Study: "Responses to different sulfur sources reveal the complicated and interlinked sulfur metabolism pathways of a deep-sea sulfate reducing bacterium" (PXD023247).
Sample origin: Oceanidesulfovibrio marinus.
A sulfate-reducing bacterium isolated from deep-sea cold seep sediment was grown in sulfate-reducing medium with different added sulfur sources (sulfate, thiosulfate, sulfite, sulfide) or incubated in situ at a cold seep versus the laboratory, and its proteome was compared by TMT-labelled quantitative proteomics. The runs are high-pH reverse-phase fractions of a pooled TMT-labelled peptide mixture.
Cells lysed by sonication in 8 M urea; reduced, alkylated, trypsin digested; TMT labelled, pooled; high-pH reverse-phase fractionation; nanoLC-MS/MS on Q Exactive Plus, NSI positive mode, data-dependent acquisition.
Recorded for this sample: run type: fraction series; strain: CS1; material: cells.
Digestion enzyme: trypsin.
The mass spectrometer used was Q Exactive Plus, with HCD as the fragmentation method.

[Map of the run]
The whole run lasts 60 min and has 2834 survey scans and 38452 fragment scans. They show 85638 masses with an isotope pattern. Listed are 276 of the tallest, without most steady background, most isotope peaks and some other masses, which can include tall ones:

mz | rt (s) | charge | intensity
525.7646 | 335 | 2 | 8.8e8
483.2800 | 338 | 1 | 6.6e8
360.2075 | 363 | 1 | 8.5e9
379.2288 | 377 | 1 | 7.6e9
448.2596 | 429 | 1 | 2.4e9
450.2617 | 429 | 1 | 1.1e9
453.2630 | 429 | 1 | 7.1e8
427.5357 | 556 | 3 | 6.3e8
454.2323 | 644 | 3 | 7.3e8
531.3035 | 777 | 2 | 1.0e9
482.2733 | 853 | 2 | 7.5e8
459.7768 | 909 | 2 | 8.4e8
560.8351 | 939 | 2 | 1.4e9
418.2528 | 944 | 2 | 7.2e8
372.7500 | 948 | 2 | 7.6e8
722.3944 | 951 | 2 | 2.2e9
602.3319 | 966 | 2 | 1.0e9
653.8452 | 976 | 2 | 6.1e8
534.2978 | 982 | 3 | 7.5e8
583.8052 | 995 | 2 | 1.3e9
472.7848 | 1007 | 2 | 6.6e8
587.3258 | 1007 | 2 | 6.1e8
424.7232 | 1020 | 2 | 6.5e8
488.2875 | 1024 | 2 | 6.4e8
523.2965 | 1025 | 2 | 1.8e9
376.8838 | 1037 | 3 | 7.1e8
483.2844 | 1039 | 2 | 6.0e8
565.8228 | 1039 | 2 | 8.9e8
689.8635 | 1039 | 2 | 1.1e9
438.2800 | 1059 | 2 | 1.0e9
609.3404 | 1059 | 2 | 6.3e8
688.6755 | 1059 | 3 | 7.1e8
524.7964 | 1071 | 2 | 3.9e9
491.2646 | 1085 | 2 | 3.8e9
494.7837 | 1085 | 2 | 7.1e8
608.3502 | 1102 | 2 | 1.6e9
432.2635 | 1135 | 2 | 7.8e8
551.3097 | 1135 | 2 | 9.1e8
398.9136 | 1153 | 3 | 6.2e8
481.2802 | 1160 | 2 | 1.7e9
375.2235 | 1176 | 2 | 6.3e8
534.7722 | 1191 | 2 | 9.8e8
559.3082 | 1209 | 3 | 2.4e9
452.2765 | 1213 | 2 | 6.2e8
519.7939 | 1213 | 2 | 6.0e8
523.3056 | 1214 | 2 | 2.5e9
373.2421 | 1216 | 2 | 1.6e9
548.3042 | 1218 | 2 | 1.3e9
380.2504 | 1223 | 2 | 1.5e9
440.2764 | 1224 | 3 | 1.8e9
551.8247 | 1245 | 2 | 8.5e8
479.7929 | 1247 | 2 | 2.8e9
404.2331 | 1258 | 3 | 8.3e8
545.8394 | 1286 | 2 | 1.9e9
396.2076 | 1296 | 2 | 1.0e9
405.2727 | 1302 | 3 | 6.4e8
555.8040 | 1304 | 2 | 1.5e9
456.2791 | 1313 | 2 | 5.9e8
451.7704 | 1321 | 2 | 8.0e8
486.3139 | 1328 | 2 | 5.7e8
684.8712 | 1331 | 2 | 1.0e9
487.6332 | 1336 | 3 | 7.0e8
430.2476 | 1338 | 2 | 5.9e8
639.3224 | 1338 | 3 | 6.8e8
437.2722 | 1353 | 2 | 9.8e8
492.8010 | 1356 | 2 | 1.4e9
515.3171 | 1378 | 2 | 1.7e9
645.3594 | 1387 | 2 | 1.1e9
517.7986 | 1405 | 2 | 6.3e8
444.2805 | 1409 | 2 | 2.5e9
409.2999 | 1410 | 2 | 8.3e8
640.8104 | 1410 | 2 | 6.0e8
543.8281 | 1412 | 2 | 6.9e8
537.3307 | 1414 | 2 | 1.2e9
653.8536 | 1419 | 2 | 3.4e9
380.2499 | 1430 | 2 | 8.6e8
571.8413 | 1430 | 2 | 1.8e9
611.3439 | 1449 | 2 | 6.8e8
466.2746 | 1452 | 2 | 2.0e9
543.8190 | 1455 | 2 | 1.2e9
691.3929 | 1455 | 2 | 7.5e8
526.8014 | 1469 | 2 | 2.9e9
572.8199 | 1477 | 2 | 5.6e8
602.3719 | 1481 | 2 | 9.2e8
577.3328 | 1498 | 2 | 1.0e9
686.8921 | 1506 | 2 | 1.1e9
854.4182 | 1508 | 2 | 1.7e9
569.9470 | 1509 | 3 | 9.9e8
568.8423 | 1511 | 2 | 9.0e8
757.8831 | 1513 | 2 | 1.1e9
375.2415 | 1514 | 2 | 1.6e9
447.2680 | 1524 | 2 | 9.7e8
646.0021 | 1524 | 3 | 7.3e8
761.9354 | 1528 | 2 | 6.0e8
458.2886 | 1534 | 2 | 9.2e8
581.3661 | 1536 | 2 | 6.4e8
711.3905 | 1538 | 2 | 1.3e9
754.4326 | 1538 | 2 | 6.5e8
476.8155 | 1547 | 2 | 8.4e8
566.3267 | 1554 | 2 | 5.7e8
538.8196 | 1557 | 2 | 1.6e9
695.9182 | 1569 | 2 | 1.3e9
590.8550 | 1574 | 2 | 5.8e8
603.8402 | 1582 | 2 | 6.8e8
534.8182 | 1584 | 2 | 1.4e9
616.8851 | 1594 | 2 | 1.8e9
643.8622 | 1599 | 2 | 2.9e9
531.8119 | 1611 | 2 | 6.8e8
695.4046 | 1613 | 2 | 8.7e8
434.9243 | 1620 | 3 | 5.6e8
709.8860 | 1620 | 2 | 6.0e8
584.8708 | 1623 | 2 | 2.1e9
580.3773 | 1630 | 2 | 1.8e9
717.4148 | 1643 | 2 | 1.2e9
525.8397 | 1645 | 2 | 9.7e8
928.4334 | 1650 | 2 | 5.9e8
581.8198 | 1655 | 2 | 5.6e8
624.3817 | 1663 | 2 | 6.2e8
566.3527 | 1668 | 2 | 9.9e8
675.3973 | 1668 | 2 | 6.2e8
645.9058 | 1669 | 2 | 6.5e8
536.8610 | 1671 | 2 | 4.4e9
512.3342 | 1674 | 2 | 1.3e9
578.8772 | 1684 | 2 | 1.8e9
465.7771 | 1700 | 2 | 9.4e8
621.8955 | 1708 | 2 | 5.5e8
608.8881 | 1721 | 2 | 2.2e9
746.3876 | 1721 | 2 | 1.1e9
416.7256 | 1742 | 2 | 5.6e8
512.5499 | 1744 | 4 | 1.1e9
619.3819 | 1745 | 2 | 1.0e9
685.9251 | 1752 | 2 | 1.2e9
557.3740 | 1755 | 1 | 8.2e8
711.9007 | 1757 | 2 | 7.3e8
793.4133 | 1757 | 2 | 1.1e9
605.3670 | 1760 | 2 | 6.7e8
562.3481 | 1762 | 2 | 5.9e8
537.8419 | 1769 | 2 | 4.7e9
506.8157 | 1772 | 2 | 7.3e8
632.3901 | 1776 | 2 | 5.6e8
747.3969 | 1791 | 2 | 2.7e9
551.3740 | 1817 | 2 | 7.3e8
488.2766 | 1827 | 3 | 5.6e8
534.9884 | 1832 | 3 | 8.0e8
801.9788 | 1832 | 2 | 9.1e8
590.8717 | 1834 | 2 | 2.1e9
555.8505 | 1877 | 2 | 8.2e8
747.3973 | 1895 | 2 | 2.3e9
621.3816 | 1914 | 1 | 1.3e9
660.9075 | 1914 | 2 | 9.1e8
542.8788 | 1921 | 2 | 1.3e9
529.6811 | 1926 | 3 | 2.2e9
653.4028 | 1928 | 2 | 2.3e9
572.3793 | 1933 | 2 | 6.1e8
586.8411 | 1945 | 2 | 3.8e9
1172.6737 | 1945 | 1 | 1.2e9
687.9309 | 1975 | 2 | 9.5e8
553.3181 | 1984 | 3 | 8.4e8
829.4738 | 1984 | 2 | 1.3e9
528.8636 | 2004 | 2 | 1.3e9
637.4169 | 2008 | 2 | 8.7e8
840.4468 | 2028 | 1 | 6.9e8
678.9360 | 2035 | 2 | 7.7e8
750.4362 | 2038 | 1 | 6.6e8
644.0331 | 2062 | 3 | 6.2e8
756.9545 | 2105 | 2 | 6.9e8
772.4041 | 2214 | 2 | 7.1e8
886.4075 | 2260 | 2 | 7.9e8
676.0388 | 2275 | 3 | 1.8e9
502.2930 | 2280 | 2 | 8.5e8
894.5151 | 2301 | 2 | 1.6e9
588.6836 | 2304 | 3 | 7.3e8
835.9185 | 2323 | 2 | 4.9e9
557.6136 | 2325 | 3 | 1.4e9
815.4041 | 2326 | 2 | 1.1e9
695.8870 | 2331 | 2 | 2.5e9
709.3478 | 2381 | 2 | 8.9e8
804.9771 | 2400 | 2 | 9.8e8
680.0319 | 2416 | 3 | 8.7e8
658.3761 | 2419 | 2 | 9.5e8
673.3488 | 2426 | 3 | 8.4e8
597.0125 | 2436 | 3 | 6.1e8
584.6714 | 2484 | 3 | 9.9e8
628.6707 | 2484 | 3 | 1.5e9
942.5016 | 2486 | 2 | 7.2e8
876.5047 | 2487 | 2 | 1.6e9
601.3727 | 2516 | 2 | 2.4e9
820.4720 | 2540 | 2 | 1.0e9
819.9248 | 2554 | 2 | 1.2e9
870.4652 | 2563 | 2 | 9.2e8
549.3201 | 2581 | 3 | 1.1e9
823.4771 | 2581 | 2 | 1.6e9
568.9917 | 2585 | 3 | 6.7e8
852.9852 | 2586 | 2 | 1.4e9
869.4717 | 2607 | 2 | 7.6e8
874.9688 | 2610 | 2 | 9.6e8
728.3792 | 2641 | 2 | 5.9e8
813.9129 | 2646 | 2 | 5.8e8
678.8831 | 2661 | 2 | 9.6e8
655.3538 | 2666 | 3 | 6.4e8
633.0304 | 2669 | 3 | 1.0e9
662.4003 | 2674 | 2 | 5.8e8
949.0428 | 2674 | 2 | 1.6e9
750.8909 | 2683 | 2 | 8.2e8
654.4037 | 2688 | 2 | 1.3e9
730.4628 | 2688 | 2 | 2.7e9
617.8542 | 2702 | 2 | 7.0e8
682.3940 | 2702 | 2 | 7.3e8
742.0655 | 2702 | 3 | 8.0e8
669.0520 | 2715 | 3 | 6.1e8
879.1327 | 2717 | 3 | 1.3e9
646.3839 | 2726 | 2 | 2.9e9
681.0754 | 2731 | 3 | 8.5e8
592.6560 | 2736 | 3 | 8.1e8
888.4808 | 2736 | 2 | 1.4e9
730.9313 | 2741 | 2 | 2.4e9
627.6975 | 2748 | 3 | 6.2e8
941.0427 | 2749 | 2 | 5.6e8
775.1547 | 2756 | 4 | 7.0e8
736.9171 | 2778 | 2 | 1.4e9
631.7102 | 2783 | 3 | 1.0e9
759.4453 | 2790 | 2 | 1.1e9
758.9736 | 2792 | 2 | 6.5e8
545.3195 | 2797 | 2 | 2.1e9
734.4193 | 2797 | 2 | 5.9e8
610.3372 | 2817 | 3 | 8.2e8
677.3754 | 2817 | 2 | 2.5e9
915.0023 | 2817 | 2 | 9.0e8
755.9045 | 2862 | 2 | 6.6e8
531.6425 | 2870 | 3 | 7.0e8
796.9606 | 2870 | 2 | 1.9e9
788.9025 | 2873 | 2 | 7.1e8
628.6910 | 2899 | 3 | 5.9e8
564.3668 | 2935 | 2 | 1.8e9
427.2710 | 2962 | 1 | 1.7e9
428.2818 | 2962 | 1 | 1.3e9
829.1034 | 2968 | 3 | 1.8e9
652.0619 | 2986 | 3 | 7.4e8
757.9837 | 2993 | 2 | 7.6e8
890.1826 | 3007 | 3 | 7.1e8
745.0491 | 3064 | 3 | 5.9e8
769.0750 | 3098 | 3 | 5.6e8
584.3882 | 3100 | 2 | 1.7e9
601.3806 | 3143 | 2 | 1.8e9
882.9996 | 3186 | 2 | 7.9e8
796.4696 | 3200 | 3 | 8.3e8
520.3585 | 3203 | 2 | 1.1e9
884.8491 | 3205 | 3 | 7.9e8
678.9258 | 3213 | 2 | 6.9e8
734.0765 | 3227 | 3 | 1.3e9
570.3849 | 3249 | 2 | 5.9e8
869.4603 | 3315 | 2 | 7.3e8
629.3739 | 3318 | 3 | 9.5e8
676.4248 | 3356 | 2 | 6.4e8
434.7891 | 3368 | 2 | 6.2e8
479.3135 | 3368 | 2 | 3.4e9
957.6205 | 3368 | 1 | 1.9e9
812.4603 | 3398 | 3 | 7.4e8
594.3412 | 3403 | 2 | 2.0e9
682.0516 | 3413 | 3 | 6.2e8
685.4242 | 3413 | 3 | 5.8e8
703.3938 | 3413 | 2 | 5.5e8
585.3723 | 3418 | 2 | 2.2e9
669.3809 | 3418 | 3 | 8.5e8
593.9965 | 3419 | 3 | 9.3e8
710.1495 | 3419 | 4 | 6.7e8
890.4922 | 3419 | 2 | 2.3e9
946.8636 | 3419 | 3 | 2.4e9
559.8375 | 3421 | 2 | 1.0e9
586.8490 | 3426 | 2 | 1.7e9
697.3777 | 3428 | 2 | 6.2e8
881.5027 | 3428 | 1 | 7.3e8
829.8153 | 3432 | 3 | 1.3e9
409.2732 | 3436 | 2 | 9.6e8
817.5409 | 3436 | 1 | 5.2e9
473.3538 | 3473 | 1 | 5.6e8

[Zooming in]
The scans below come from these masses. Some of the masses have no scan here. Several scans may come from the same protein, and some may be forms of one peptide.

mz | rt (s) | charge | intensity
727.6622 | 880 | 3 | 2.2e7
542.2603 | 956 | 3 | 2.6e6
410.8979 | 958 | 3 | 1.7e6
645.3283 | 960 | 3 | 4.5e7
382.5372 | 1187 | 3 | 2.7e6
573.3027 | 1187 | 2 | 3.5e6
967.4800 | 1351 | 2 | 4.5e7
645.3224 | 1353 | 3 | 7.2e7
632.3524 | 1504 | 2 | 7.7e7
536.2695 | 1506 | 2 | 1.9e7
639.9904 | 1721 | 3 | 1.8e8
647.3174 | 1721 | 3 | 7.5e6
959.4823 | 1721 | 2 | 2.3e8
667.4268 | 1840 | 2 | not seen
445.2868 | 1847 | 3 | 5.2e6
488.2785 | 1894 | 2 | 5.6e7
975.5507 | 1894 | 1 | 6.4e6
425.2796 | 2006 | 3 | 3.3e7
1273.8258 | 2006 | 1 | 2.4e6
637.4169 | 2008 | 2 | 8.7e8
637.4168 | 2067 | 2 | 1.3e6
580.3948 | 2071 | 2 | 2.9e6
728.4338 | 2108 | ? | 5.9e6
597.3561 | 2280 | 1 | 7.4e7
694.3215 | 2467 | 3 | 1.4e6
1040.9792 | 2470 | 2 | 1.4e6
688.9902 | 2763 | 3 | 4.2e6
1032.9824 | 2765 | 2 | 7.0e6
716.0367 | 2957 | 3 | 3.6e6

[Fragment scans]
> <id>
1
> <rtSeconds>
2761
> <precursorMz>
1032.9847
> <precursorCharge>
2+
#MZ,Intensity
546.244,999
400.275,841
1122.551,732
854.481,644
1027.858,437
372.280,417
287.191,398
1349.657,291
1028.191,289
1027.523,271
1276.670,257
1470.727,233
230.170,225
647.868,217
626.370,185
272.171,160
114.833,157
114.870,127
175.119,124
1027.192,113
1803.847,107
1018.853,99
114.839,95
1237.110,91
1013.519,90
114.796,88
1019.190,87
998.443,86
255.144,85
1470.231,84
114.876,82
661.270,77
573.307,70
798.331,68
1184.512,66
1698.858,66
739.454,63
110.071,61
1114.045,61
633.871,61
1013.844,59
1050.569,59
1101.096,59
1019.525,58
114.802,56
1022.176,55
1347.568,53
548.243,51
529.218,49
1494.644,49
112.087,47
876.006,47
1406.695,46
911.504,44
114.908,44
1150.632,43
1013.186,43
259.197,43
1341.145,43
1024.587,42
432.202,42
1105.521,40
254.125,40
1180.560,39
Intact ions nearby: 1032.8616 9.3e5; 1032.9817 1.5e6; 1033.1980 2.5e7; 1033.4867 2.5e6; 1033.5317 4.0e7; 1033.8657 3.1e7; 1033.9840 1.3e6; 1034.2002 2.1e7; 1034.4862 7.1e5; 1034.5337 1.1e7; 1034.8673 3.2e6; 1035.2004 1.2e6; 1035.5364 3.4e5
ID: (+229.16)-LDDGTMGWPEEAPFDR 60%; anything else 40%
From: Protein-L-isoaspartate O-methyltransferase (pcm, A0ABX6NDH7), if the peptide is right
Assignments:
- 175.119: y1
- 573.307: b3
- 1105.521: b8
- 112.087: imm R-NH3
- 230.170: cleaved tag
Further peaks fit a co-eluting peptide: (+229.16)-GLPELDGLNRPVLFYGETVHDNC(+57.02)PR, 3+, precursor 1033.20. Ions: y2 272.171, b2 400.275, y3 432.202, y4 546.244, b4 626.370, y5 661.270, b5 739.454, y6 798.331, b6 854.481, b7 911.504, y8 998.443, b8 1024.587, y10 1184.512, y11 1347.568, y12 1494.644, y15 1803.847

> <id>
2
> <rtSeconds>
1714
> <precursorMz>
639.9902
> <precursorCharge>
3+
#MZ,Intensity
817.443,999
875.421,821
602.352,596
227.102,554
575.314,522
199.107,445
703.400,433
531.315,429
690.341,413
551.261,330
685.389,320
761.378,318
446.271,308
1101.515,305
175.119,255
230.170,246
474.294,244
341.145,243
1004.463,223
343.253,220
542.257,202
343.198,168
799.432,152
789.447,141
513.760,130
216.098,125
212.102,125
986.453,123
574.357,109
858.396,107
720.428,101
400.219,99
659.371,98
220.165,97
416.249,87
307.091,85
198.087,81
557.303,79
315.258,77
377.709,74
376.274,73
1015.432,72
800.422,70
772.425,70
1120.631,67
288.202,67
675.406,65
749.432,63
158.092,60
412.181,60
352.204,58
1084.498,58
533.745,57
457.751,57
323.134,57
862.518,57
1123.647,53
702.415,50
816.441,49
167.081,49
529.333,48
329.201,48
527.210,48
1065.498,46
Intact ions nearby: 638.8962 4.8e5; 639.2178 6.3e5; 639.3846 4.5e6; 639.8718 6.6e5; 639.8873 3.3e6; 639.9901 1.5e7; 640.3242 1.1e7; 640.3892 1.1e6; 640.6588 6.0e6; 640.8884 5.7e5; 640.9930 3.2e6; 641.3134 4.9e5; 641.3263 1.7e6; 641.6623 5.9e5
ID: (+229.16)-LMGATNPENADEGTIR 99%
From: Nucleoside diphosphate kinase (ndk, A0A6P1ZEC6)
Assignments:
- 175.119: y1
- 288.202: y2
- 446.271: y4
- 575.314: y5
- 690.341: y6
- 761.378: y7
- 875.421: y8
- 1004.463: y9
- 1101.515: y10
- 551.261: y10++
- 343.253: b1
- 474.294: b2
- 531.315: b3
- 602.352: b4
- 703.400: b5
- 817.443: b6
- 158.092: y1-NH3
- 557.303: y5-H2O
- 858.396: y8-NH3
- 986.453: y9-H2O
- 1084.498: y10-NH3
- 542.257: y10-H2O++
- 685.389: b5-H2O
- 799.432: b6-H2O
- 800.422: b6-NH3
- 315.258: a1
- 574.357: a4
- 675.406: a5
- 789.447: a6
- 198.087: internal TN-H2O
- 199.107: internal PE-CO
- 212.102: internal NP
- 216.098: internal TN
- 227.102: internal PE
- 323.134: internal NPE-H2O
- 341.145: internal NPE
- 412.181: internal PENA
- 527.210: internal PENAD
- 230.170: cleaved tag

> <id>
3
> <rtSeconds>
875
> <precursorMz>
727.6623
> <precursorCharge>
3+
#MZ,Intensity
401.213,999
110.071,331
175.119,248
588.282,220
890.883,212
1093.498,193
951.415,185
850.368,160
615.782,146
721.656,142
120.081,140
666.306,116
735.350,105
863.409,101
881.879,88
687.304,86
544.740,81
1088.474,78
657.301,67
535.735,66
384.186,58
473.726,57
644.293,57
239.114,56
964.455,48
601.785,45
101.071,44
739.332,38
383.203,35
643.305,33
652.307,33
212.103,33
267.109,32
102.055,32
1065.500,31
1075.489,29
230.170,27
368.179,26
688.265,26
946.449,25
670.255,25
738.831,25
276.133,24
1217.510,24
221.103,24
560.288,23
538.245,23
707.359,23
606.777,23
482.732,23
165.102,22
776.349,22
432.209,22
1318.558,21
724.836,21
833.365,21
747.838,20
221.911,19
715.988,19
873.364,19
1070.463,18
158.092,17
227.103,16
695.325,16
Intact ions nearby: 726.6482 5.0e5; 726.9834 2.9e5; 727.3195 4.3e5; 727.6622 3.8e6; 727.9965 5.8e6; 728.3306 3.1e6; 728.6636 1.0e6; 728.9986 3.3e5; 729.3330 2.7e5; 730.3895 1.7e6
ID: (+229.16)-GDGEFQTEHTYGNDPER 99%
From: DUF2188 domain-containing protein (E8L03_16015, A0ABX6NIC8)
Assignments:
- 175.119: y1
- 401.213: y3
- 687.304: y6
- 850.368: y7
- 951.415: y8
- 1088.474: y9
- 544.740: y9++
- 1217.510: y10
- 1318.558: y11
- 588.282: b4
- 735.350: b5
- 863.409: b6
- 964.455: b7
- 1093.498: b8
- 615.782: b9++
- 666.306: b10++
- 747.838: b11++
- 776.349: b12++
- 833.365: b13++
- 890.883: b14++
- 158.092: y1-NH3
- 383.203: y3-H2O
- 384.186: y3-NH3
- 1070.463: y9-H2O
- 535.735: y9-H2O++
- 946.449: b7-H2O
- 1075.489: b8-H2O
- 606.777: b9-H2O++
- 657.301: b10-H2O++
- 738.831: b11-H2O++
- 881.879: b14-H2O++
- 560.288: a4
- 707.359: a5
- 1065.500: a8
- 721.656: prec-H2O+++
- 221.103: internal HT-H2O
- 227.103: internal PE
- 239.114: internal HT
- 267.109: internal EH
- 276.133: internal FQ
- 101.071: imm Q
- 102.055: imm E
- 110.071: imm H
- 120.081: imm F
- 230.170: cleaved tag
- 739.332: b11-H2O++ 13C

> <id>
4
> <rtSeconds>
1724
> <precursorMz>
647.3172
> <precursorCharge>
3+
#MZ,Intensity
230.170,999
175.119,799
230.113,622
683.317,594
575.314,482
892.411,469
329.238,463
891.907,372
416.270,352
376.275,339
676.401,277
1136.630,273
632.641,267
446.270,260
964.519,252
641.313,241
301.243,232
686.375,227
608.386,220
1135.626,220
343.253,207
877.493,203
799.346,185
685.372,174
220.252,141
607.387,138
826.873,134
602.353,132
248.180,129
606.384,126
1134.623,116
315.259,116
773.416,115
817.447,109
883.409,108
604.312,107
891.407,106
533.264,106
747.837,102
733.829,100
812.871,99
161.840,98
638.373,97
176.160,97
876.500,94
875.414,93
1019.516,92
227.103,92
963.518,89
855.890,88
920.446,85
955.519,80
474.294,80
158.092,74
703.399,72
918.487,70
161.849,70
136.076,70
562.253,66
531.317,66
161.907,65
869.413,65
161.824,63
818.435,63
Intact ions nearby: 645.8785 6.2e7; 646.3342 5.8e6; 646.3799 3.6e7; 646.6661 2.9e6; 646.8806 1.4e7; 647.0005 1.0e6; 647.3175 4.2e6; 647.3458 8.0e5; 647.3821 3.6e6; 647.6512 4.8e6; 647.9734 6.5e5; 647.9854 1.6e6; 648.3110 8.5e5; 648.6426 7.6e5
Compared with scan 2, the neutral mass is about 21.98 Da heavier. The peaks in common include that scan's b3, b4, b5, b6, y1, y4, y5 and y8. Shifted by that mass, divided by the ion's charge: scan 2's y10++ to 562.253.
ID: (+229.16)-LMGATNPENADEGTIR with a sodium ion in place of a proton (+21.982 Da); the site is not settled 90%
From: Nucleoside diphosphate kinase (ndk, A0A6P1ZEC6)
Assignments:
- 175.119: y1
- 446.270: y4
- 575.314: y5
- 875.414: y8
- 562.253: y10++
- 733.829: y14++
- 799.346: y15++
- 343.253: b1
- 474.294: b2
- 531.317: b3
- 602.353: b4
- 703.399: b5
- 817.447: b6
- 158.092: y1-NH3
- 315.259: a1
- 641.313: prec-H2O+++
- 230.113: internal GAT
- 230.170: cleaved tag

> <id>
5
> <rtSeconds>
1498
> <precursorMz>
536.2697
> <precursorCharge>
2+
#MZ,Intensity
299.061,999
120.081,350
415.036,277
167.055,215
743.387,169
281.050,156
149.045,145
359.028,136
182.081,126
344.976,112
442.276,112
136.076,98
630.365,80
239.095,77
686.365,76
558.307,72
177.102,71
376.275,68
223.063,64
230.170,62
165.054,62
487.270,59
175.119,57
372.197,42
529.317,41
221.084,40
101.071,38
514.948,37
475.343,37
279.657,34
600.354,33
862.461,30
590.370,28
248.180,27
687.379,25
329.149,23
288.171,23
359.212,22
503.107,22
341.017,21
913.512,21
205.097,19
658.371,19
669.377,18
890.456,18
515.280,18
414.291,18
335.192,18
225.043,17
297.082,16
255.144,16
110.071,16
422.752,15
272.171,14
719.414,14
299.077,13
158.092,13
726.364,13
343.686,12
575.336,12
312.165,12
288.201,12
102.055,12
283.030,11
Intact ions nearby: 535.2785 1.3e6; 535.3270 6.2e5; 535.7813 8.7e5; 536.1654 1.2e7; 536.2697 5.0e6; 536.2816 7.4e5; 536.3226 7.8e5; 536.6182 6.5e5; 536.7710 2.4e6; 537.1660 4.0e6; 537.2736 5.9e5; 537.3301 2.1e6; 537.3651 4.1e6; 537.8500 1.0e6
ID: (+229.16)-EQAQGFY 99%
From: Nucleoside diphosphate kinase (ndk, A0A6P1ZEC6)
Assignments:
- 182.081: y1
- 329.149: y2
- 359.212: b1
- 487.270: b2
- 558.307: b3
- 686.365: b4
- 743.387: b5
- 890.456: b6
- 726.364: b5-NH3
- 658.371: a4
- 862.461: a6
- 101.071: imm Q
- 102.055: imm E
- 120.081: imm F
- 136.076: imm Y
- 230.170: cleaved tag

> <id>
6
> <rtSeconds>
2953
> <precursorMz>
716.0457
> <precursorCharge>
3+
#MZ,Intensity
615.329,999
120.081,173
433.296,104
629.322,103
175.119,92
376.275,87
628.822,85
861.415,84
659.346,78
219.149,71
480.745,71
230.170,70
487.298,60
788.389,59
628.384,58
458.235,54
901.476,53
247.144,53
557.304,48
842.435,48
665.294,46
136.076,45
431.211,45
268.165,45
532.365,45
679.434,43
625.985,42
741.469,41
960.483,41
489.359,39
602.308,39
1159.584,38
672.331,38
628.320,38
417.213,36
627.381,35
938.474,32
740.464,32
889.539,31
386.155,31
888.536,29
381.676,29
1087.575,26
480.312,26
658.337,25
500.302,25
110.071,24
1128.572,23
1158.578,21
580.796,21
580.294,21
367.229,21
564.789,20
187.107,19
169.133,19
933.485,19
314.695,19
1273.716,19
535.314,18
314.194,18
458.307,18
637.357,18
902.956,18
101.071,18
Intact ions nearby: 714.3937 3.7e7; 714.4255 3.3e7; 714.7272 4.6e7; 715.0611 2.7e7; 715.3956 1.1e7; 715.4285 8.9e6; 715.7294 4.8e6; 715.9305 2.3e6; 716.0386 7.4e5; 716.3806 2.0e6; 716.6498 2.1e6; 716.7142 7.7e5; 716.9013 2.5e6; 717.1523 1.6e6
ID: (+229.16)-MC(+57.02)SGPVVVSVLEGDGAIAR 90%
From: Nucleoside diphosphate kinase (ndk, A0A6P1ZEC6)
Assignments:
- 175.119: y1
- 487.298: y5
- 659.346: y7
- 788.389: y8
- 901.476: y9
- 1087.575: y11
- 665.294: b4
- 861.415: b6
- 960.483: b7
- 1128.572: b9-H2O
- 230.170: cleaved tag

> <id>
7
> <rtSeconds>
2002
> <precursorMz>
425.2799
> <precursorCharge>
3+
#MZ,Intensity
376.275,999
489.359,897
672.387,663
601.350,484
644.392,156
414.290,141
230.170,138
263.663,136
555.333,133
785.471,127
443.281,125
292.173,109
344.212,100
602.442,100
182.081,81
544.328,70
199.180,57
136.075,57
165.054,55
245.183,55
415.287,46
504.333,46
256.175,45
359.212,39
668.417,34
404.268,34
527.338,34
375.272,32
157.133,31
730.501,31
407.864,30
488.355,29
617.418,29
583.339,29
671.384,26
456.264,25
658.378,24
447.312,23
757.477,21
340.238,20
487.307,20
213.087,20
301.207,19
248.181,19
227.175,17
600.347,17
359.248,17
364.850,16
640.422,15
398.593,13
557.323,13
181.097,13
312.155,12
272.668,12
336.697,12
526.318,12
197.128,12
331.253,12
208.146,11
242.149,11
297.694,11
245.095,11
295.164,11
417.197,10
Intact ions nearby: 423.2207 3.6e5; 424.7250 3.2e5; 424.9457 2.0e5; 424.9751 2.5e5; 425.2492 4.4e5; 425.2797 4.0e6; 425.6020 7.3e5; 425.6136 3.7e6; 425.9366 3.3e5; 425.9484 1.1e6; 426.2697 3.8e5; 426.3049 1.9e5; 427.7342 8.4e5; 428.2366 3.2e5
ID: (+229.16)-NVTGAILK(+229.16) 99%
From: Nucleoside diphosphate kinase (ndk, A0A6P1ZEC6)
Assignments:
- 376.275: y1
- 489.359: y2
- 245.183: y2++
- 602.442: y3
- 730.501: y5
- 344.212: b1
- 443.281: b2
- 544.328: b3
- 601.350: b4
- 672.387: b5
- 785.471: b6
- 359.248: y1-NH3
- 526.318: b3-H2O
- 583.339: b4-H2O
- 415.287: a2
- 644.392: a5
- 757.477: a6
- 199.180: internal IL-CO
- 227.175: internal IL
- 242.149: internal GAI
- 230.170: cleaved tag

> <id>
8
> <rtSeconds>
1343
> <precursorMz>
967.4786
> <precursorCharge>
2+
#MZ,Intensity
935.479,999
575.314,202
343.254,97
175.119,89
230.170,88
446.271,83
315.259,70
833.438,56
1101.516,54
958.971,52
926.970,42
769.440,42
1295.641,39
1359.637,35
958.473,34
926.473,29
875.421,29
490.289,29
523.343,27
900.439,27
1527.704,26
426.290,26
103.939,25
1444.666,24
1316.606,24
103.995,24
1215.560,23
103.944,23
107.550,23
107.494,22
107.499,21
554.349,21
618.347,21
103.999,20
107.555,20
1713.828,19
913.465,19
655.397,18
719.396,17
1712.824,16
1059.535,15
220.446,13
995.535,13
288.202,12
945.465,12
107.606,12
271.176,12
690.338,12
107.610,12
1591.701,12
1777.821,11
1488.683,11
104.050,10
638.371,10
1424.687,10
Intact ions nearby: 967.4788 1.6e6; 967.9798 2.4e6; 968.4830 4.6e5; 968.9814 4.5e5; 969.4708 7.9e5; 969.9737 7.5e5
Against scan 2, this peptide measures about 15.99 Da heavier. Recurring here: scan 2's b1, y1, y2, y4, y5, y6, y8 and y10. Shifted by that mass: that scan's b2 to 490.289, b4 to 618.347, b5 to 719.396, b6 to 833.438.
ID: (+229.16)-LM(+15.99)GATNPENADEGTIR 99%
From: Nucleoside diphosphate kinase (ndk, A0A6P1ZEC6)
Assignments:
- 175.119: y1
- 288.202: y2
- 446.271: y4
- 575.314: y5
- 690.338: y6
- 875.421: y8
- 1101.516: y10
- 1215.560: y11
- 1316.606: y12
- 1444.666: y14
- 1591.701: y15
- 343.254: b1
- 490.289: b2
- 618.347: b4
- 719.396: b5
- 833.438: b6
- 1059.535: b8
- 1359.637: b11
- 1488.683: b12
- 271.176: y2-NH3
- 426.290: b2-CH4SO
- 554.349: b4-CH4SO
- 655.397: b5-CH4SO
- 769.440: b6-CH4SO
- 913.465: b7-NH3
- 995.535: b8-CH4SO
- 1295.641: b11-CH4SO
- 1424.687: b12-CH4SO
- 1527.704: b13-H2O
- 315.259: a1
- 935.479: prec-CH4SO++
- 958.473: prec-H2O++
- 958.971: prec-NH3++
- 104.050: imm M
- 230.170: cleaved tag

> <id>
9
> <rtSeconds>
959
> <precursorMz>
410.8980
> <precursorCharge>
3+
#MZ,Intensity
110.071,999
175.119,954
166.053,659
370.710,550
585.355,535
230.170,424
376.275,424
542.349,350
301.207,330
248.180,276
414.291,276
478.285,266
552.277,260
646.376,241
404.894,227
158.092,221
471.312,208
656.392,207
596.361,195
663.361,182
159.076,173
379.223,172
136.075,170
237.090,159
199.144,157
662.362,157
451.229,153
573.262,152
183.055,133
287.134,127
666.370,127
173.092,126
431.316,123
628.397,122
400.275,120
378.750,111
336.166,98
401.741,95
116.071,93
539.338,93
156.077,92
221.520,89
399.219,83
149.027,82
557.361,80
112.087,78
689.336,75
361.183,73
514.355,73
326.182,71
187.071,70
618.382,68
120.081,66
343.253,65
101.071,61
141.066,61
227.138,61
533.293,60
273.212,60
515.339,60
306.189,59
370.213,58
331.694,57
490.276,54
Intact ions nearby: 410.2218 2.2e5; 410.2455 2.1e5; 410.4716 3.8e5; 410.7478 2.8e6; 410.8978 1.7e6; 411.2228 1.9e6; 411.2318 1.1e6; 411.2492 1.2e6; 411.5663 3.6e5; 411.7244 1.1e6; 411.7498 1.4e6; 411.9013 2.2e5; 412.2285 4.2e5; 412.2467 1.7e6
ID: (+229.16)-ALQHTFER 99%
From: AAA family ATPase (E8L03_01620, A0ABX6NAU5)
Assignments:
- 175.119: y1
- 451.229: y3
- 552.277: y4
- 689.336: y5
- 301.207: b1
- 414.291: b2
- 542.349: b3
- 158.092: y1-NH3
- 287.134: y2-NH3
- 336.166: y5-H2O++
- 331.694: b4-NH3++
- 273.212: a1
- 514.355: a3
- 404.894: prec-H2O+++
- 101.071: imm Q
- 110.071: imm H
- 112.087: imm R-NH3
- 120.081: imm F
- 230.170: cleaved tag

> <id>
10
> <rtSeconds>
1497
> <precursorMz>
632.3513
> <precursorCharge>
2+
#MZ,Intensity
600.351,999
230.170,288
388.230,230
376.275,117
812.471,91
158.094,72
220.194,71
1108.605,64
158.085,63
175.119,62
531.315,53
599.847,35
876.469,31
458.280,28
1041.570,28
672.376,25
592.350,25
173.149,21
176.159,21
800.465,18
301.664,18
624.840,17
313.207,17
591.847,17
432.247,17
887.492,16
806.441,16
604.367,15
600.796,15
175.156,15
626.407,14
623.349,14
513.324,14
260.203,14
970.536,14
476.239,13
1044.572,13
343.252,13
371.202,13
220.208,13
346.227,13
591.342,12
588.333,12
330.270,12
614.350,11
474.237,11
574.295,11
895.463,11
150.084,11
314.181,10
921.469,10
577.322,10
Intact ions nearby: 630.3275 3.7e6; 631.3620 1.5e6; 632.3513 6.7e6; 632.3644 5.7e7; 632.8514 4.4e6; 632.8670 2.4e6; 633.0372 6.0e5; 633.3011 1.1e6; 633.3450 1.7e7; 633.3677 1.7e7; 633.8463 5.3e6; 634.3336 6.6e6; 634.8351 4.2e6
ID: (+229.16)-M(+15.99)SILADGGVR 99%
From: Alpha-hydroxy-acid oxidizing protein (DQK91_06525, A0A6P1ZI89)
Assignments:
- 175.119: y1
- 388.230: y4
- 574.295: y6
- 800.465: y8
- 887.492: y9
- 577.322: b3
- 876.469: b6
- 158.094: y1-NH3
- 314.181: y3-NH3
- 371.202: y4-NH3
- 513.324: b3-CH4SO
- 626.407: b4-CH4SO
- 812.471: b6-CH4SO
- 600.351: prec-CH4SO++
- 623.349: prec-H2O++
- 230.170: cleaved tag

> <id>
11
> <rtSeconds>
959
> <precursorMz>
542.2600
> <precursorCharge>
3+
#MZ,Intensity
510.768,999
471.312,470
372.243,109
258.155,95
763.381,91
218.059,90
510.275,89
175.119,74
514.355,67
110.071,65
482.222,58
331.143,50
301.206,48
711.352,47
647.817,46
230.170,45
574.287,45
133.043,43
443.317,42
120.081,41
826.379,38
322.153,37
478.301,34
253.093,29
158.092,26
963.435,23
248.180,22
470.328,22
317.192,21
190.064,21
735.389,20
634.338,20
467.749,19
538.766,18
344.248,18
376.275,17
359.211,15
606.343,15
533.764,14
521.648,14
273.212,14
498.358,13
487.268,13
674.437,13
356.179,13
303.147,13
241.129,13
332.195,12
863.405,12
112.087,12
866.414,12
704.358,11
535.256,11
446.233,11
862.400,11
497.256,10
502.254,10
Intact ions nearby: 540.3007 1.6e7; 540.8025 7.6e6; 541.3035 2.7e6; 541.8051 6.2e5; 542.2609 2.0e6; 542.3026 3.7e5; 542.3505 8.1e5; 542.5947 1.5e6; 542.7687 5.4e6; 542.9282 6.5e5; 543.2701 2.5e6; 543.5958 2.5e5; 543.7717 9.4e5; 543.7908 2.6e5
ID: none found

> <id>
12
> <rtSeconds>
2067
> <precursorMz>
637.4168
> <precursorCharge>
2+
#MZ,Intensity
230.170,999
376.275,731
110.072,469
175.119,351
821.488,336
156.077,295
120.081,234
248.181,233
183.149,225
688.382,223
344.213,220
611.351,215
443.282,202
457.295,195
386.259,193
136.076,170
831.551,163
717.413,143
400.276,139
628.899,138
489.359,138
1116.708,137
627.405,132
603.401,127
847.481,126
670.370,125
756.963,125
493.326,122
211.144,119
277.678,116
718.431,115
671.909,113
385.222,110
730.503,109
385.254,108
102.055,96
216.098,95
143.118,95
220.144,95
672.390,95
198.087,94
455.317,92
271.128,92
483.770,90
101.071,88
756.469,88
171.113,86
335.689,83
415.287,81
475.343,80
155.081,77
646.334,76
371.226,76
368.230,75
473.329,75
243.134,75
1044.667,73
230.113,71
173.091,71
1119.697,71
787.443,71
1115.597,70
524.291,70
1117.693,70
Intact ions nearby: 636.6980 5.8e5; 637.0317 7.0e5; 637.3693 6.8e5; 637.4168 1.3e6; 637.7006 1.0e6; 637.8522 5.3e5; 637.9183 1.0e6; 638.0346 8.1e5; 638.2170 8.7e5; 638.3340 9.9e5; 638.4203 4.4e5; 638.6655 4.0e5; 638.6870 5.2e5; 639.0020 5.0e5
Same neutral mass as scan 7, in a different charge state. Shared peaks include scan 7's b1, b2, b5, y1, y2 and y5.
ID: (+229.16)-NVTGAILK(+229.16) 99%
From: Nucleoside diphosphate kinase (ndk, A0A6P1ZEC6)
Assignments:
- 376.275: y1
- 489.359: y2
- 730.503: y5
- 831.551: y6
- 344.213: b1
- 443.282: b2
- 672.390: b5
- 457.295: y7-NH3++
- 415.287: a2
- 628.899: prec-NH3++
- 230.113: internal TGA
- 230.170: cleaved tag

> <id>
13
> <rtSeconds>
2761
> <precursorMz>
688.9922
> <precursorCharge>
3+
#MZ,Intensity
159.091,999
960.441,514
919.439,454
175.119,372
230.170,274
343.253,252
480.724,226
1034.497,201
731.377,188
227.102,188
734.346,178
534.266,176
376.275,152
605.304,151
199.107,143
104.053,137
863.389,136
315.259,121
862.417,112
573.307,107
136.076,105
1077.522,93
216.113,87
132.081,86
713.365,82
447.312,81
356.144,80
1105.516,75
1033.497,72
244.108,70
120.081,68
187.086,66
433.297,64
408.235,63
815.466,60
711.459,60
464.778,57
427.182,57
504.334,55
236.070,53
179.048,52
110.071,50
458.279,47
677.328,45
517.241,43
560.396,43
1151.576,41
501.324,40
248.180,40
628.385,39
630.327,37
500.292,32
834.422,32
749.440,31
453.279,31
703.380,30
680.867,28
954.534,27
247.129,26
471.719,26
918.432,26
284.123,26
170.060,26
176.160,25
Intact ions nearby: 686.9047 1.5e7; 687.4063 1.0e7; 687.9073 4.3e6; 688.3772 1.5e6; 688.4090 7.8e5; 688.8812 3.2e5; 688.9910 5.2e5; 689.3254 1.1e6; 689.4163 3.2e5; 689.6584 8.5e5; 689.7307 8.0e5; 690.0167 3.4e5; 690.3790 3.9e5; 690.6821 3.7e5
ID: (+229.16)-LDDGTMGWPEEAPFDR 99%
From: Protein-L-isoaspartate O-methyltransferase (pcm, A0ABX6NDH7)
Assignments:
- 175.119: y1
- 534.266: y4
- 605.304: y5
- 734.346: y6
- 863.389: y7
- 960.441: y8
- 480.724: y8++
- 343.253: b1
- 458.279: b2
- 573.307: b3
- 630.327: b4
- 731.377: b5
- 862.417: b6
- 919.439: b7
- 1105.516: b8
- 517.241: y4-NH3
- 471.719: y8-H2O++
- 713.365: b5-H2O
- 315.259: a1
- 703.380: a5
- 834.422: a6
- 1077.522: a8
- 199.107: internal PE-CO
- 216.113: internal GW-CO
- 227.102: internal PE
- 244.108: internal GW
- 356.144: internal PEE
- 427.182: internal PEEA
- 104.053: imm M
- 120.081: imm F
- 159.091: imm W
- 230.170: cleaved tag

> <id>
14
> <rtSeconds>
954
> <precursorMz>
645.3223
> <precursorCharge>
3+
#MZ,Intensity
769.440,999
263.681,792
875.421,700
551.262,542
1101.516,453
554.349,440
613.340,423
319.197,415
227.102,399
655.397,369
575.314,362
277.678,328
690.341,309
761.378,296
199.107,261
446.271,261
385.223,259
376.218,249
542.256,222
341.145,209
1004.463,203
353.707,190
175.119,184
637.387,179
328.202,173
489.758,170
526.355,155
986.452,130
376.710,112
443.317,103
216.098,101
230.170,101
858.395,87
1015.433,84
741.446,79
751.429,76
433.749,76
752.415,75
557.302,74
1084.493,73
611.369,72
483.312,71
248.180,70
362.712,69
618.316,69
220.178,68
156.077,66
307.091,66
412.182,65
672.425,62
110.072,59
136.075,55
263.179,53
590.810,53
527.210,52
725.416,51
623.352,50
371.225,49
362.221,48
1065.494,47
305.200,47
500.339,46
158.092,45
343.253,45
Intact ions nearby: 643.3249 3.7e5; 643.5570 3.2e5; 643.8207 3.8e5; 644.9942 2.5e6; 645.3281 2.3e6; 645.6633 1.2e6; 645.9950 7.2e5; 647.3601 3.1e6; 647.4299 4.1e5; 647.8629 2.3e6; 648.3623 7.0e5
Same neutral mass as scan 8, at another charge, but 6 min earlier. Recurring here: scan 8's b1, y1, y4, y5, y6, y8 and y10.
ID: (+229.16)-LM(+15.99)GATNPENADEGTIR 99%
From: Nucleoside diphosphate kinase (ndk, A0A6P1ZEC6)
Assignments:
- 175.119: y1
- 446.271: y4
- 575.314: y5
- 690.341: y6
- 761.378: y7
- 875.421: y8
- 1004.463: y9
- 1101.516: y10
- 551.262: y10++
- 343.253: b1
- 158.092: y1-NH3
- 557.302: y5-H2O
- 858.395: y8-NH3
- 986.452: y9-H2O
- 1084.493: y10-NH3
- 542.256: y10-H2O++
- 483.312: b3-CH4SO
- 554.349: b4-CH4SO
- 655.397: b5-CH4SO
- 769.440: b6-CH4SO
- 341.145: internal NPE
- 412.182: internal PENA
- 527.210: internal PENAD
- 230.170: cleaved tag

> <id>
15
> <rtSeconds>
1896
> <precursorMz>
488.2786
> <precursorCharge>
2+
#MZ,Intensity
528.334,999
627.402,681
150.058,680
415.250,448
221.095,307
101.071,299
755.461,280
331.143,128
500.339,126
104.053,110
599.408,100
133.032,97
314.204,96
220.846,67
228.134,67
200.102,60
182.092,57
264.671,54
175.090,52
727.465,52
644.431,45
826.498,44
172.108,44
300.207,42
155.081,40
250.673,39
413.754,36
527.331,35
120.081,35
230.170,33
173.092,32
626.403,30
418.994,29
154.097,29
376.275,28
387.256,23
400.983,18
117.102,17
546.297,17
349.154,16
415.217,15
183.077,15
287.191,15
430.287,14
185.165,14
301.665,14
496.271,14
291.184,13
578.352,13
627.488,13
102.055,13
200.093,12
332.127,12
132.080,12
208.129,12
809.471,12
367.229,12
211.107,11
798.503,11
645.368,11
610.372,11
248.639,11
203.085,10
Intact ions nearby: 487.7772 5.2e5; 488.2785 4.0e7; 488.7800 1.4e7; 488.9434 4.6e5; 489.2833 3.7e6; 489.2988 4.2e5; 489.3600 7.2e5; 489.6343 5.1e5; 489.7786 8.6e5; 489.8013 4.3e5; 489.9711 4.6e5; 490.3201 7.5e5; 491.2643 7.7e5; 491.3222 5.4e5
ID: (+229.16)-GQLVQAM 99%
From: Alpha-hydroxy-acid oxidizing protein (DQK91_06525, A0A6P1ZI89)
Assignments:
- 150.058: y1
- 221.095: y2
- 349.154: y3
- 287.191: b1
- 415.250: b2
- 528.334: b3
- 627.402: b4
- 755.461: b5
- 826.498: b6
- 203.085: y2-H2O
- 331.143: y3-H2O
- 332.127: y3-NH3
- 610.372: b4-NH3
- 809.471: b6-NH3
- 387.256: a2
- 500.339: a3
- 599.408: a4
- 727.465: a5
- 798.503: a6
- 172.108: internal QA-CO
- 200.102: internal QA
- 228.134: internal VQ
- 101.071: imm Q
- 104.053: imm M
- 230.170: cleaved tag

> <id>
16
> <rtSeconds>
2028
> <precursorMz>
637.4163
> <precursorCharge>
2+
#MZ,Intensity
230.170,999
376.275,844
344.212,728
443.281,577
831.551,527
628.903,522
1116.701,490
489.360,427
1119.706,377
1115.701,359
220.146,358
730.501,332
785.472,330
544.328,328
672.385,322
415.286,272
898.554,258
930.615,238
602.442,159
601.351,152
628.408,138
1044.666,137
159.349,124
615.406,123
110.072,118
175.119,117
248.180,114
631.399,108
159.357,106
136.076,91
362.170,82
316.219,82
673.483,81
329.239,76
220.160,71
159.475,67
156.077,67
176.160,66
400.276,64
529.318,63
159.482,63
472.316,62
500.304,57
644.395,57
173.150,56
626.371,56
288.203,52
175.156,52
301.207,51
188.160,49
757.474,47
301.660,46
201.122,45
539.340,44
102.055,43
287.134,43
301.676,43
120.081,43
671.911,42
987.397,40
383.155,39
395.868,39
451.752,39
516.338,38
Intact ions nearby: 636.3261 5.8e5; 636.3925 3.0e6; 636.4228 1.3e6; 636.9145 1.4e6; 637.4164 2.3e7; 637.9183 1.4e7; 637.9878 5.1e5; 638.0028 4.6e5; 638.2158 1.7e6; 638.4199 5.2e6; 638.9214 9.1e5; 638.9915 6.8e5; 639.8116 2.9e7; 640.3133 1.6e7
Same neutral mass as scan 7, in a different charge state and at about the same time. Shared peaks include scan 7's b3, b4, b5, b6, y1, y2, y3 and y5.
ID: (+229.16)-NVTGAILK(+229.16) 99%
From: Nucleoside diphosphate kinase (ndk, A0A6P1ZEC6)
Assignments:
- 376.275: y1
- 489.360: y2
- 602.442: y3
- 673.483: y4
- 730.501: y5
- 831.551: y6
- 930.615: y7
- 344.212: b1
- 443.281: b2
- 544.328: b3
- 601.351: b4
- 672.385: b5
- 785.472: b6
- 898.554: b7
- 316.219: a1
- 415.286: a2
- 516.338: a3
- 644.395: a5
- 757.474: a6
- 628.408: prec-H2O++
- 628.903: prec-NH3++
- 201.122: internal VT
- 230.170: cleaved tag

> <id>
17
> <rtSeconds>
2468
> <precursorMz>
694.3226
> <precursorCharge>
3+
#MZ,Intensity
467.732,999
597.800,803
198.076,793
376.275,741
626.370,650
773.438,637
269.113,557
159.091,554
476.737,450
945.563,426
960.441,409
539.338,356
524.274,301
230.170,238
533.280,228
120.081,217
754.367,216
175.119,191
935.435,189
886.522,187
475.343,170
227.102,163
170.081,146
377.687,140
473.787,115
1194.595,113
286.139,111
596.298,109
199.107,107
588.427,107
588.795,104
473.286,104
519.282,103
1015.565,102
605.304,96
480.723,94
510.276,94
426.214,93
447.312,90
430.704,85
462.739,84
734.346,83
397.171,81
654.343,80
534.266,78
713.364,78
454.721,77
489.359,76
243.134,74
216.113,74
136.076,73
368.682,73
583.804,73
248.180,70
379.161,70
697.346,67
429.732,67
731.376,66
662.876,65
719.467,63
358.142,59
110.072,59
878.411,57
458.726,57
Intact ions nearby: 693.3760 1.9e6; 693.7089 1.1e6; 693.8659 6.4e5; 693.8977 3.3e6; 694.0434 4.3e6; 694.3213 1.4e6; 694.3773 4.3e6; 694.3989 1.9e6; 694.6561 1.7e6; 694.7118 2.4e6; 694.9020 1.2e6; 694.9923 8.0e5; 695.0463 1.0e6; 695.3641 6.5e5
Relative to scan 13, this peptide measures about 15.99 Da heavier. Recurring here: scan 13's b5, y1, y4, y5, y6, y8 and y8++. Moved by the same mass: scan 13's b6 to 878.411, b7 to 935.435.
ID: (+229.16)-LDDGTM(+15.99)GWPEEAPFDR 99%
From: Protein-L-isoaspartate O-methyltransferase (pcm, A0ABX6NDH7)
Assignments:
- 175.119: y1
- 534.266: y4
- 605.304: y5
- 734.346: y6
- 960.441: y8
- 480.723: y8++
- 731.376: b5
- 878.411: b6
- 935.435: b7
- 713.364: b5-H2O
- 120.081: imm F
- 159.091: imm W
- 230.170: cleaved tag

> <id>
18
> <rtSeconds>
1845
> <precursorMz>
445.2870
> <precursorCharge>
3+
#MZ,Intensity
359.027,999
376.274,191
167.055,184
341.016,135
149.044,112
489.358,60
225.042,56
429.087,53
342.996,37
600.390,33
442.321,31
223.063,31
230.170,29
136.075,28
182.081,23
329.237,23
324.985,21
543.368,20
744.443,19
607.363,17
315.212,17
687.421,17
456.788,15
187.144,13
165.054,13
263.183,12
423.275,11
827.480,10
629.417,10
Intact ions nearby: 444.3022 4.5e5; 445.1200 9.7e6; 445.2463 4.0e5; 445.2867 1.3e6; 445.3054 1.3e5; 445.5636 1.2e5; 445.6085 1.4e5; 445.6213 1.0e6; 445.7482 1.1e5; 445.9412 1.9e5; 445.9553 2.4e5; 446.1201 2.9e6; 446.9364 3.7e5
ID: (+229.16)-VLTGSGTIK(+229.16) 99%
From: Alpha-hydroxy-acid oxidizing protein (DQK91_06525, A0A6P1ZI89)
Assignments:
- 376.274: y1
- 489.358: y2
- 329.237: b1
- 442.321: b2
- 543.368: b3
- 600.390: b4
- 687.421: b5
- 744.443: b6
- 629.417: y4-H2O
- 315.212: y4-H2O++
- 827.480: b7-H2O
- 230.170: cleaved tag

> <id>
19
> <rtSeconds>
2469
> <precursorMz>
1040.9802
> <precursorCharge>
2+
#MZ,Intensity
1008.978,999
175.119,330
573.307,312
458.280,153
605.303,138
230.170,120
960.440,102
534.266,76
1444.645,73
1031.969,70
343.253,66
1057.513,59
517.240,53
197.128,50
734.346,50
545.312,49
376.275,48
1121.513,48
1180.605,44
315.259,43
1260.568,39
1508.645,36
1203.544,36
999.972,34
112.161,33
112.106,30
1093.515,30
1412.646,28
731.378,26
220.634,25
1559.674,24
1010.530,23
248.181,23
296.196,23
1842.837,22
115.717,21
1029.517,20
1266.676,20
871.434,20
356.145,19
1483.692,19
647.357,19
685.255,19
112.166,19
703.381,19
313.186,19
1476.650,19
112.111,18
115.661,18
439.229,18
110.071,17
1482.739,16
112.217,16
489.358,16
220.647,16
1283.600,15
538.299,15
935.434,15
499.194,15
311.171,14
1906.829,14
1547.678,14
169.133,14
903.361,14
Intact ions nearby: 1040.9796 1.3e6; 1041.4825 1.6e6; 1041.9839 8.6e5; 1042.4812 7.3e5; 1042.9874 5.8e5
The same neutral mass as scan 17, in a different charge state and at about the same time. The peaks in common include scan 17's b5, b7, y1, y4, y5, y6 and y8.
ID: (+229.16)-LDDGTM(+15.99)GWPEEAPFDR 99%
From: Protein-L-isoaspartate O-methyltransferase (pcm, A0ABX6NDH7)
Assignments:
- 175.119: y1
- 534.266: y4
- 605.303: y5
- 734.346: y6
- 960.440: y8
- 1203.544: y10
- 1508.645: y13
- 343.253: b1
- 458.280: b2
- 573.307: b3
- 731.378: b5
- 935.434: b7
- 1121.513: b8
- 1476.650: b11
- 1547.678: b12
- 1906.829: b15
- 517.240: y4-NH3
- 1444.645: y13-CH4SO
- 1559.674: y14-CH4SO
- 871.434: b7-CH4SO
- 1057.513: b8-CH4SO
- 1283.600: b10-CH4SO
- 1412.646: b11-CH4SO
- 1483.692: b12-CH4SO
- 1842.837: b15-CH4SO
- 315.259: a1
- 545.312: a3
- 703.381: a5
- 1093.515: a8
- 1008.978: prec-CH4SO++
- 1031.969: prec-H2O++
- 356.145: internal PEE
- 230.170: cleaved tag

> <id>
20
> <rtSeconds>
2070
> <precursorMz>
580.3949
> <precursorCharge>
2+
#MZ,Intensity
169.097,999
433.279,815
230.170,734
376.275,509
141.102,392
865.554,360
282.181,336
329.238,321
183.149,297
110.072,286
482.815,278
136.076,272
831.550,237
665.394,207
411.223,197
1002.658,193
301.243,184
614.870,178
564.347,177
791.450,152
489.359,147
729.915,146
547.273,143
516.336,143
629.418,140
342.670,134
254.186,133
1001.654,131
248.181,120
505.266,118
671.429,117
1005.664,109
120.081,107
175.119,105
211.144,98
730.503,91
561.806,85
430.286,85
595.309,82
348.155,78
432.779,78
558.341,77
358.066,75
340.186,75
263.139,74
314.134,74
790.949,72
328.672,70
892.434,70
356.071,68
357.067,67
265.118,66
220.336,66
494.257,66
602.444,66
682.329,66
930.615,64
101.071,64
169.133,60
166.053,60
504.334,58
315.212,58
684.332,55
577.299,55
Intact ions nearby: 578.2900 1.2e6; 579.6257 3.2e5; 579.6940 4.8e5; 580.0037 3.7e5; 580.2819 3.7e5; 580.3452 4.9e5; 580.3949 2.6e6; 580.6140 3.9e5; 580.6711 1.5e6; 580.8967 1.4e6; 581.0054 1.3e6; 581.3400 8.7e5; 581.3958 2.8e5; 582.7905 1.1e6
Compared with scan 7, the neutral mass is about 114.04 Da lighter. Recurring here: scan 7's y1, y2, y3 and y5. Moved by the same mass: that scan's b2 to 329.238 (b1 here), b3 to 430.286 (b2 here), b5 to 558.341 (b4 here), b6 to 671.429 (b5 here).
ID: (+229.16)-VTGAILK(+229.16) 95%
From: Nucleoside diphosphate kinase (ndk, A0A6P1ZEC6)
Assignments:
- 376.275: y1
- 489.359: y2
- 602.444: y3
- 730.503: y5
- 831.550: y6
- 329.238: b1
- 430.286: b2
- 558.341: b4
- 671.429: b5
- 301.243: a1
- 230.170: cleaved tag

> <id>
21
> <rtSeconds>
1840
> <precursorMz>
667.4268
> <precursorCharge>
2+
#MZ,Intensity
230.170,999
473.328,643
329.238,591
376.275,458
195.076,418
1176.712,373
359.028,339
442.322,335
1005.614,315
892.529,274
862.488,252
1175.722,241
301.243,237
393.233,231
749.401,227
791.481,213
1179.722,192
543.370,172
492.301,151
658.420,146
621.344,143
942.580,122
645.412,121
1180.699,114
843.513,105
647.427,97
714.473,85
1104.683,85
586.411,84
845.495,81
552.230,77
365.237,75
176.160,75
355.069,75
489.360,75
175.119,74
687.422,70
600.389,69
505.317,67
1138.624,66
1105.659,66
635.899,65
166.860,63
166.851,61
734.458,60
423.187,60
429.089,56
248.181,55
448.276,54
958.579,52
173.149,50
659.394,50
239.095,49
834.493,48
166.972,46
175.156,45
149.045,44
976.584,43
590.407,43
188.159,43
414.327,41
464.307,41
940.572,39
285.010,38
Same neutral mass as scan 18, in a different charge state and at about the same time. The peaks in common include that scan's b1, b2, b3, b4, b5, y1 and y2.
ID: (+229.16)-VLTGSGTIK(+229.16) 99%
From: Alpha-hydroxy-acid oxidizing protein (DQK91_06525, A0A6P1ZI89)
Assignments:
- 376.275: y1
- 489.360: y2
- 590.407: y3
- 647.427: y4
- 734.458: y5
- 791.481: y6
- 892.529: y7
- 1005.614: y8
- 329.238: b1
- 442.322: b2
- 543.370: b3
- 600.389: b4
- 687.422: b5
- 845.495: b7
- 958.579: b8
- 940.572: b8-H2O
- 301.243: a1
- 414.327: a2
- 658.420: prec-H2O++
- 230.170: cleaved tag

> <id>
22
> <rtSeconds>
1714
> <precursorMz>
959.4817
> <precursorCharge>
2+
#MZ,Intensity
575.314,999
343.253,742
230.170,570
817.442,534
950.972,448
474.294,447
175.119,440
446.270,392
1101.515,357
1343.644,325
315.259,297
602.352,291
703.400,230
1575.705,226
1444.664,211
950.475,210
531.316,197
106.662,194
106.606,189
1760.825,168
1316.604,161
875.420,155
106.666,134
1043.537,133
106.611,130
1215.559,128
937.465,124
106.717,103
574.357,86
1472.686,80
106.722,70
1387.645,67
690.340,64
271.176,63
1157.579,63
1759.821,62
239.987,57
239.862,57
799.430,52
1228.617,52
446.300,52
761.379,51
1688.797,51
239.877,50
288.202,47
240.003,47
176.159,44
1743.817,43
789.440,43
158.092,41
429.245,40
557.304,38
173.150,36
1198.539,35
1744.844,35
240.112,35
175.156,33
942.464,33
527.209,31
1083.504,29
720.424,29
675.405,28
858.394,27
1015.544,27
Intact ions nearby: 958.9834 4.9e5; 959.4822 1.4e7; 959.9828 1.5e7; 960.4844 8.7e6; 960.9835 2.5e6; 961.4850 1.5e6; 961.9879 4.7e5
The same neutral mass as scan 2, at another charge and at about the same time. The peaks in common include scan 2's y1, y2, y4, y5, y6, y7, y8 and y10.
ID: (+229.16)-LMGATNPENADEGTIR 99%
From: Nucleoside diphosphate kinase (ndk, A0A6P1ZEC6)
Assignments:
- 175.119: y1
- 288.202: y2
- 446.270: y4
- 575.314: y5
- 690.340: y6
- 761.379: y7
- 875.420: y8
- 1101.515: y10
- 1215.559: y11
- 1316.604: y12
- 1387.645: y13
- 1444.664: y14
- 1575.705: y15
- 343.253: b1
- 474.294: b2
- 531.316: b3
- 602.352: b4
- 703.400: b5
- 817.442: b6
- 1043.537: b8
- 1157.579: b9
- 1228.617: b10
- 1343.644: b11
- 1472.686: b12
- 158.092: y1-NH3
- 271.176: y2-NH3
- 429.245: y4-NH3
- 557.304: y5-H2O
- 858.394: y8-NH3
- 1083.504: y10-H2O
- 1198.539: y11-NH3
- 799.430: b6-H2O
- 315.259: a1
- 446.300: a2
- 574.357: a4
- 675.405: a5
- 1015.544: a8
- 950.475: prec-H2O++
- 950.972: prec-NH3++
- 527.209: internal PENAD
- 230.170: cleaved tag

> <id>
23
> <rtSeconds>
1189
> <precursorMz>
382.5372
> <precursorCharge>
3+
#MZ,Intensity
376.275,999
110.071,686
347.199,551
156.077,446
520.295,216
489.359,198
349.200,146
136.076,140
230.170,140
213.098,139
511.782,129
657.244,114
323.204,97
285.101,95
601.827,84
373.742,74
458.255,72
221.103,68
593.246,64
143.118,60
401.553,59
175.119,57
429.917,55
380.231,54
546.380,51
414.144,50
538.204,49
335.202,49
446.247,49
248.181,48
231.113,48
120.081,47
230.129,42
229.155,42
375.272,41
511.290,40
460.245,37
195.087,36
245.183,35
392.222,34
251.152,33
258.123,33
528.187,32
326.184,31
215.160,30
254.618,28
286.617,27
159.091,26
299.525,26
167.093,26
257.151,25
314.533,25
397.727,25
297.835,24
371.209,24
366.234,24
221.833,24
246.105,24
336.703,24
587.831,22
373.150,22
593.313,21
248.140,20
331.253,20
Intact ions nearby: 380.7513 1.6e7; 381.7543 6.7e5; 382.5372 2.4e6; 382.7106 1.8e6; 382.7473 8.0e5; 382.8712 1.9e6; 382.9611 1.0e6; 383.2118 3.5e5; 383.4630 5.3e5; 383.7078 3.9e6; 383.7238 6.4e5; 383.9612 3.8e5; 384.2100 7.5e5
ID: M(+15.99)HEWGLK(+229.16) 90%
From: Alpha-hydroxy-acid oxidizing protein (DQK91_06525, A0A6P1ZI89)
Assignments:
- 376.275: y1
- 489.359: y2
- 245.183: y2++
- 546.380: y3
- 285.101: b2
- 414.144: b3
- 657.244: b5
- 221.103: b2-CH4SO
- 593.246: b5-CH4SO
- 373.150: internal EWG
- 110.071: imm H
- 159.091: imm W
- 230.170: cleaved tag

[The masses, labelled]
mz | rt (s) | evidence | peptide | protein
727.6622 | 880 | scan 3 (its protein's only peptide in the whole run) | (+229.16)-GDGEFQTEHTYGNDPER | DUF2188 domain-containing protein (A0ABX6NIC8) (rests on one peptide)
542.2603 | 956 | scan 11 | not assigned | -
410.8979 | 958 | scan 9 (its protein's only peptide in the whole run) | (+229.16)-ALQHTFER | AAA family ATPase (A0ABX6NAU5) (rests on one peptide)
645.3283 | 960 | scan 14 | (+229.16)-LM(+15.99)GATNPENADEGTIR | ndk
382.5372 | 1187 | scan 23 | M(+15.99)HEWGLK(+229.16) | Alpha-hydroxy-acid oxidizing protein (A0A6P1ZI89)
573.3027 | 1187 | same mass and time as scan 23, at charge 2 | M(+15.99)HEWGLK(+229.16) | Alpha-hydroxy-acid oxidizing protein (A0A6P1ZI89)
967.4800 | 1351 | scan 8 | (+229.16)-LM(+15.99)GATNPENADEGTIR | ndk
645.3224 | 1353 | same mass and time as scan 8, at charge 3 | (+229.16)-LM(+15.99)GATNPENADEGTIR | ndk
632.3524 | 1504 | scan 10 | (+229.16)-M(+15.99)SILADGGVR | Alpha-hydroxy-acid oxidizing protein (A0A6P1ZI89)
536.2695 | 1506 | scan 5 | (+229.16)-EQAQGFY | ndk
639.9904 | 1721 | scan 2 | (+229.16)-LMGATNPENADEGTIR | ndk
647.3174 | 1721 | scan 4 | (+229.16)-LMGATNPENADEGTIR + a sodium ion in place of a proton (+21.982 Da) (site open) | ndk
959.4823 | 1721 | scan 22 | (+229.16)-LMGATNPENADEGTIR | ndk
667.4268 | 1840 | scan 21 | (+229.16)-VLTGSGTIK(+229.16) | Alpha-hydroxy-acid oxidizing protein (A0A6P1ZI89)
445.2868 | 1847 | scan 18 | (+229.16)-VLTGSGTIK(+229.16) | Alpha-hydroxy-acid oxidizing protein (A0A6P1ZI89)
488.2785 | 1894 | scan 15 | (+229.16)-GQLVQAM | Alpha-hydroxy-acid oxidizing protein (A0A6P1ZI89)
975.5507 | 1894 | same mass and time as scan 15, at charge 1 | (+229.16)-GQLVQAM | Alpha-hydroxy-acid oxidizing protein (A0A6P1ZI89)
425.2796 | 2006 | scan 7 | (+229.16)-NVTGAILK(+229.16) | ndk
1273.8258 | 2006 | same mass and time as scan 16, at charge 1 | (+229.16)-NVTGAILK(+229.16) | ndk
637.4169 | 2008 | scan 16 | (+229.16)-NVTGAILK(+229.16) | ndk
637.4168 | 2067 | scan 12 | (+229.16)-NVTGAILK(+229.16) | ndk
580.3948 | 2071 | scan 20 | (+229.16)-VTGAILK(+229.16) | ndk
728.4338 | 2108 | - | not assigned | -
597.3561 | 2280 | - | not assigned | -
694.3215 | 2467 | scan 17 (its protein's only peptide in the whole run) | (+229.16)-LDDGTM(+15.99)GWPEEAPFDR | pcm (rests on one peptide)
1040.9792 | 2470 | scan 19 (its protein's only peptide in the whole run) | (+229.16)-LDDGTM(+15.99)GWPEEAPFDR | pcm (rests on one peptide)
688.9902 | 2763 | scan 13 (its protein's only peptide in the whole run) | (+229.16)-LDDGTMGWPEEAPFDR | pcm (rests on one peptide)
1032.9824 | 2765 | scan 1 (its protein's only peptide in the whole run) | (+229.16)-LDDGTMGWPEEAPFDR (uncertain) | pcm, if the peptide is right (rests on one peptide)
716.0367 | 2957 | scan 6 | (+229.16)-MC(+57.02)SGPVVVSVLEGDGAIAR | ndk

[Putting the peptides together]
- Scans 2, 4, 5, 6, 7, 8, 12, 14, 16, 20 and 22: 5 peptides of Nucleoside diphosphate kinase (ndk, A0A6P1ZEC6). These scans cover residues 17-24, 44-50, 66-84 and 88-103 of its 139 residues.
- Scans 10, 15, 18, 21 and 23: 4 peptides of Alpha-hydroxy-acid oxidizing protein (DQK91_06525, A0A6P1ZI89). These scans cover residues 203-209, 263-272 and 315-330 of its 342 residues.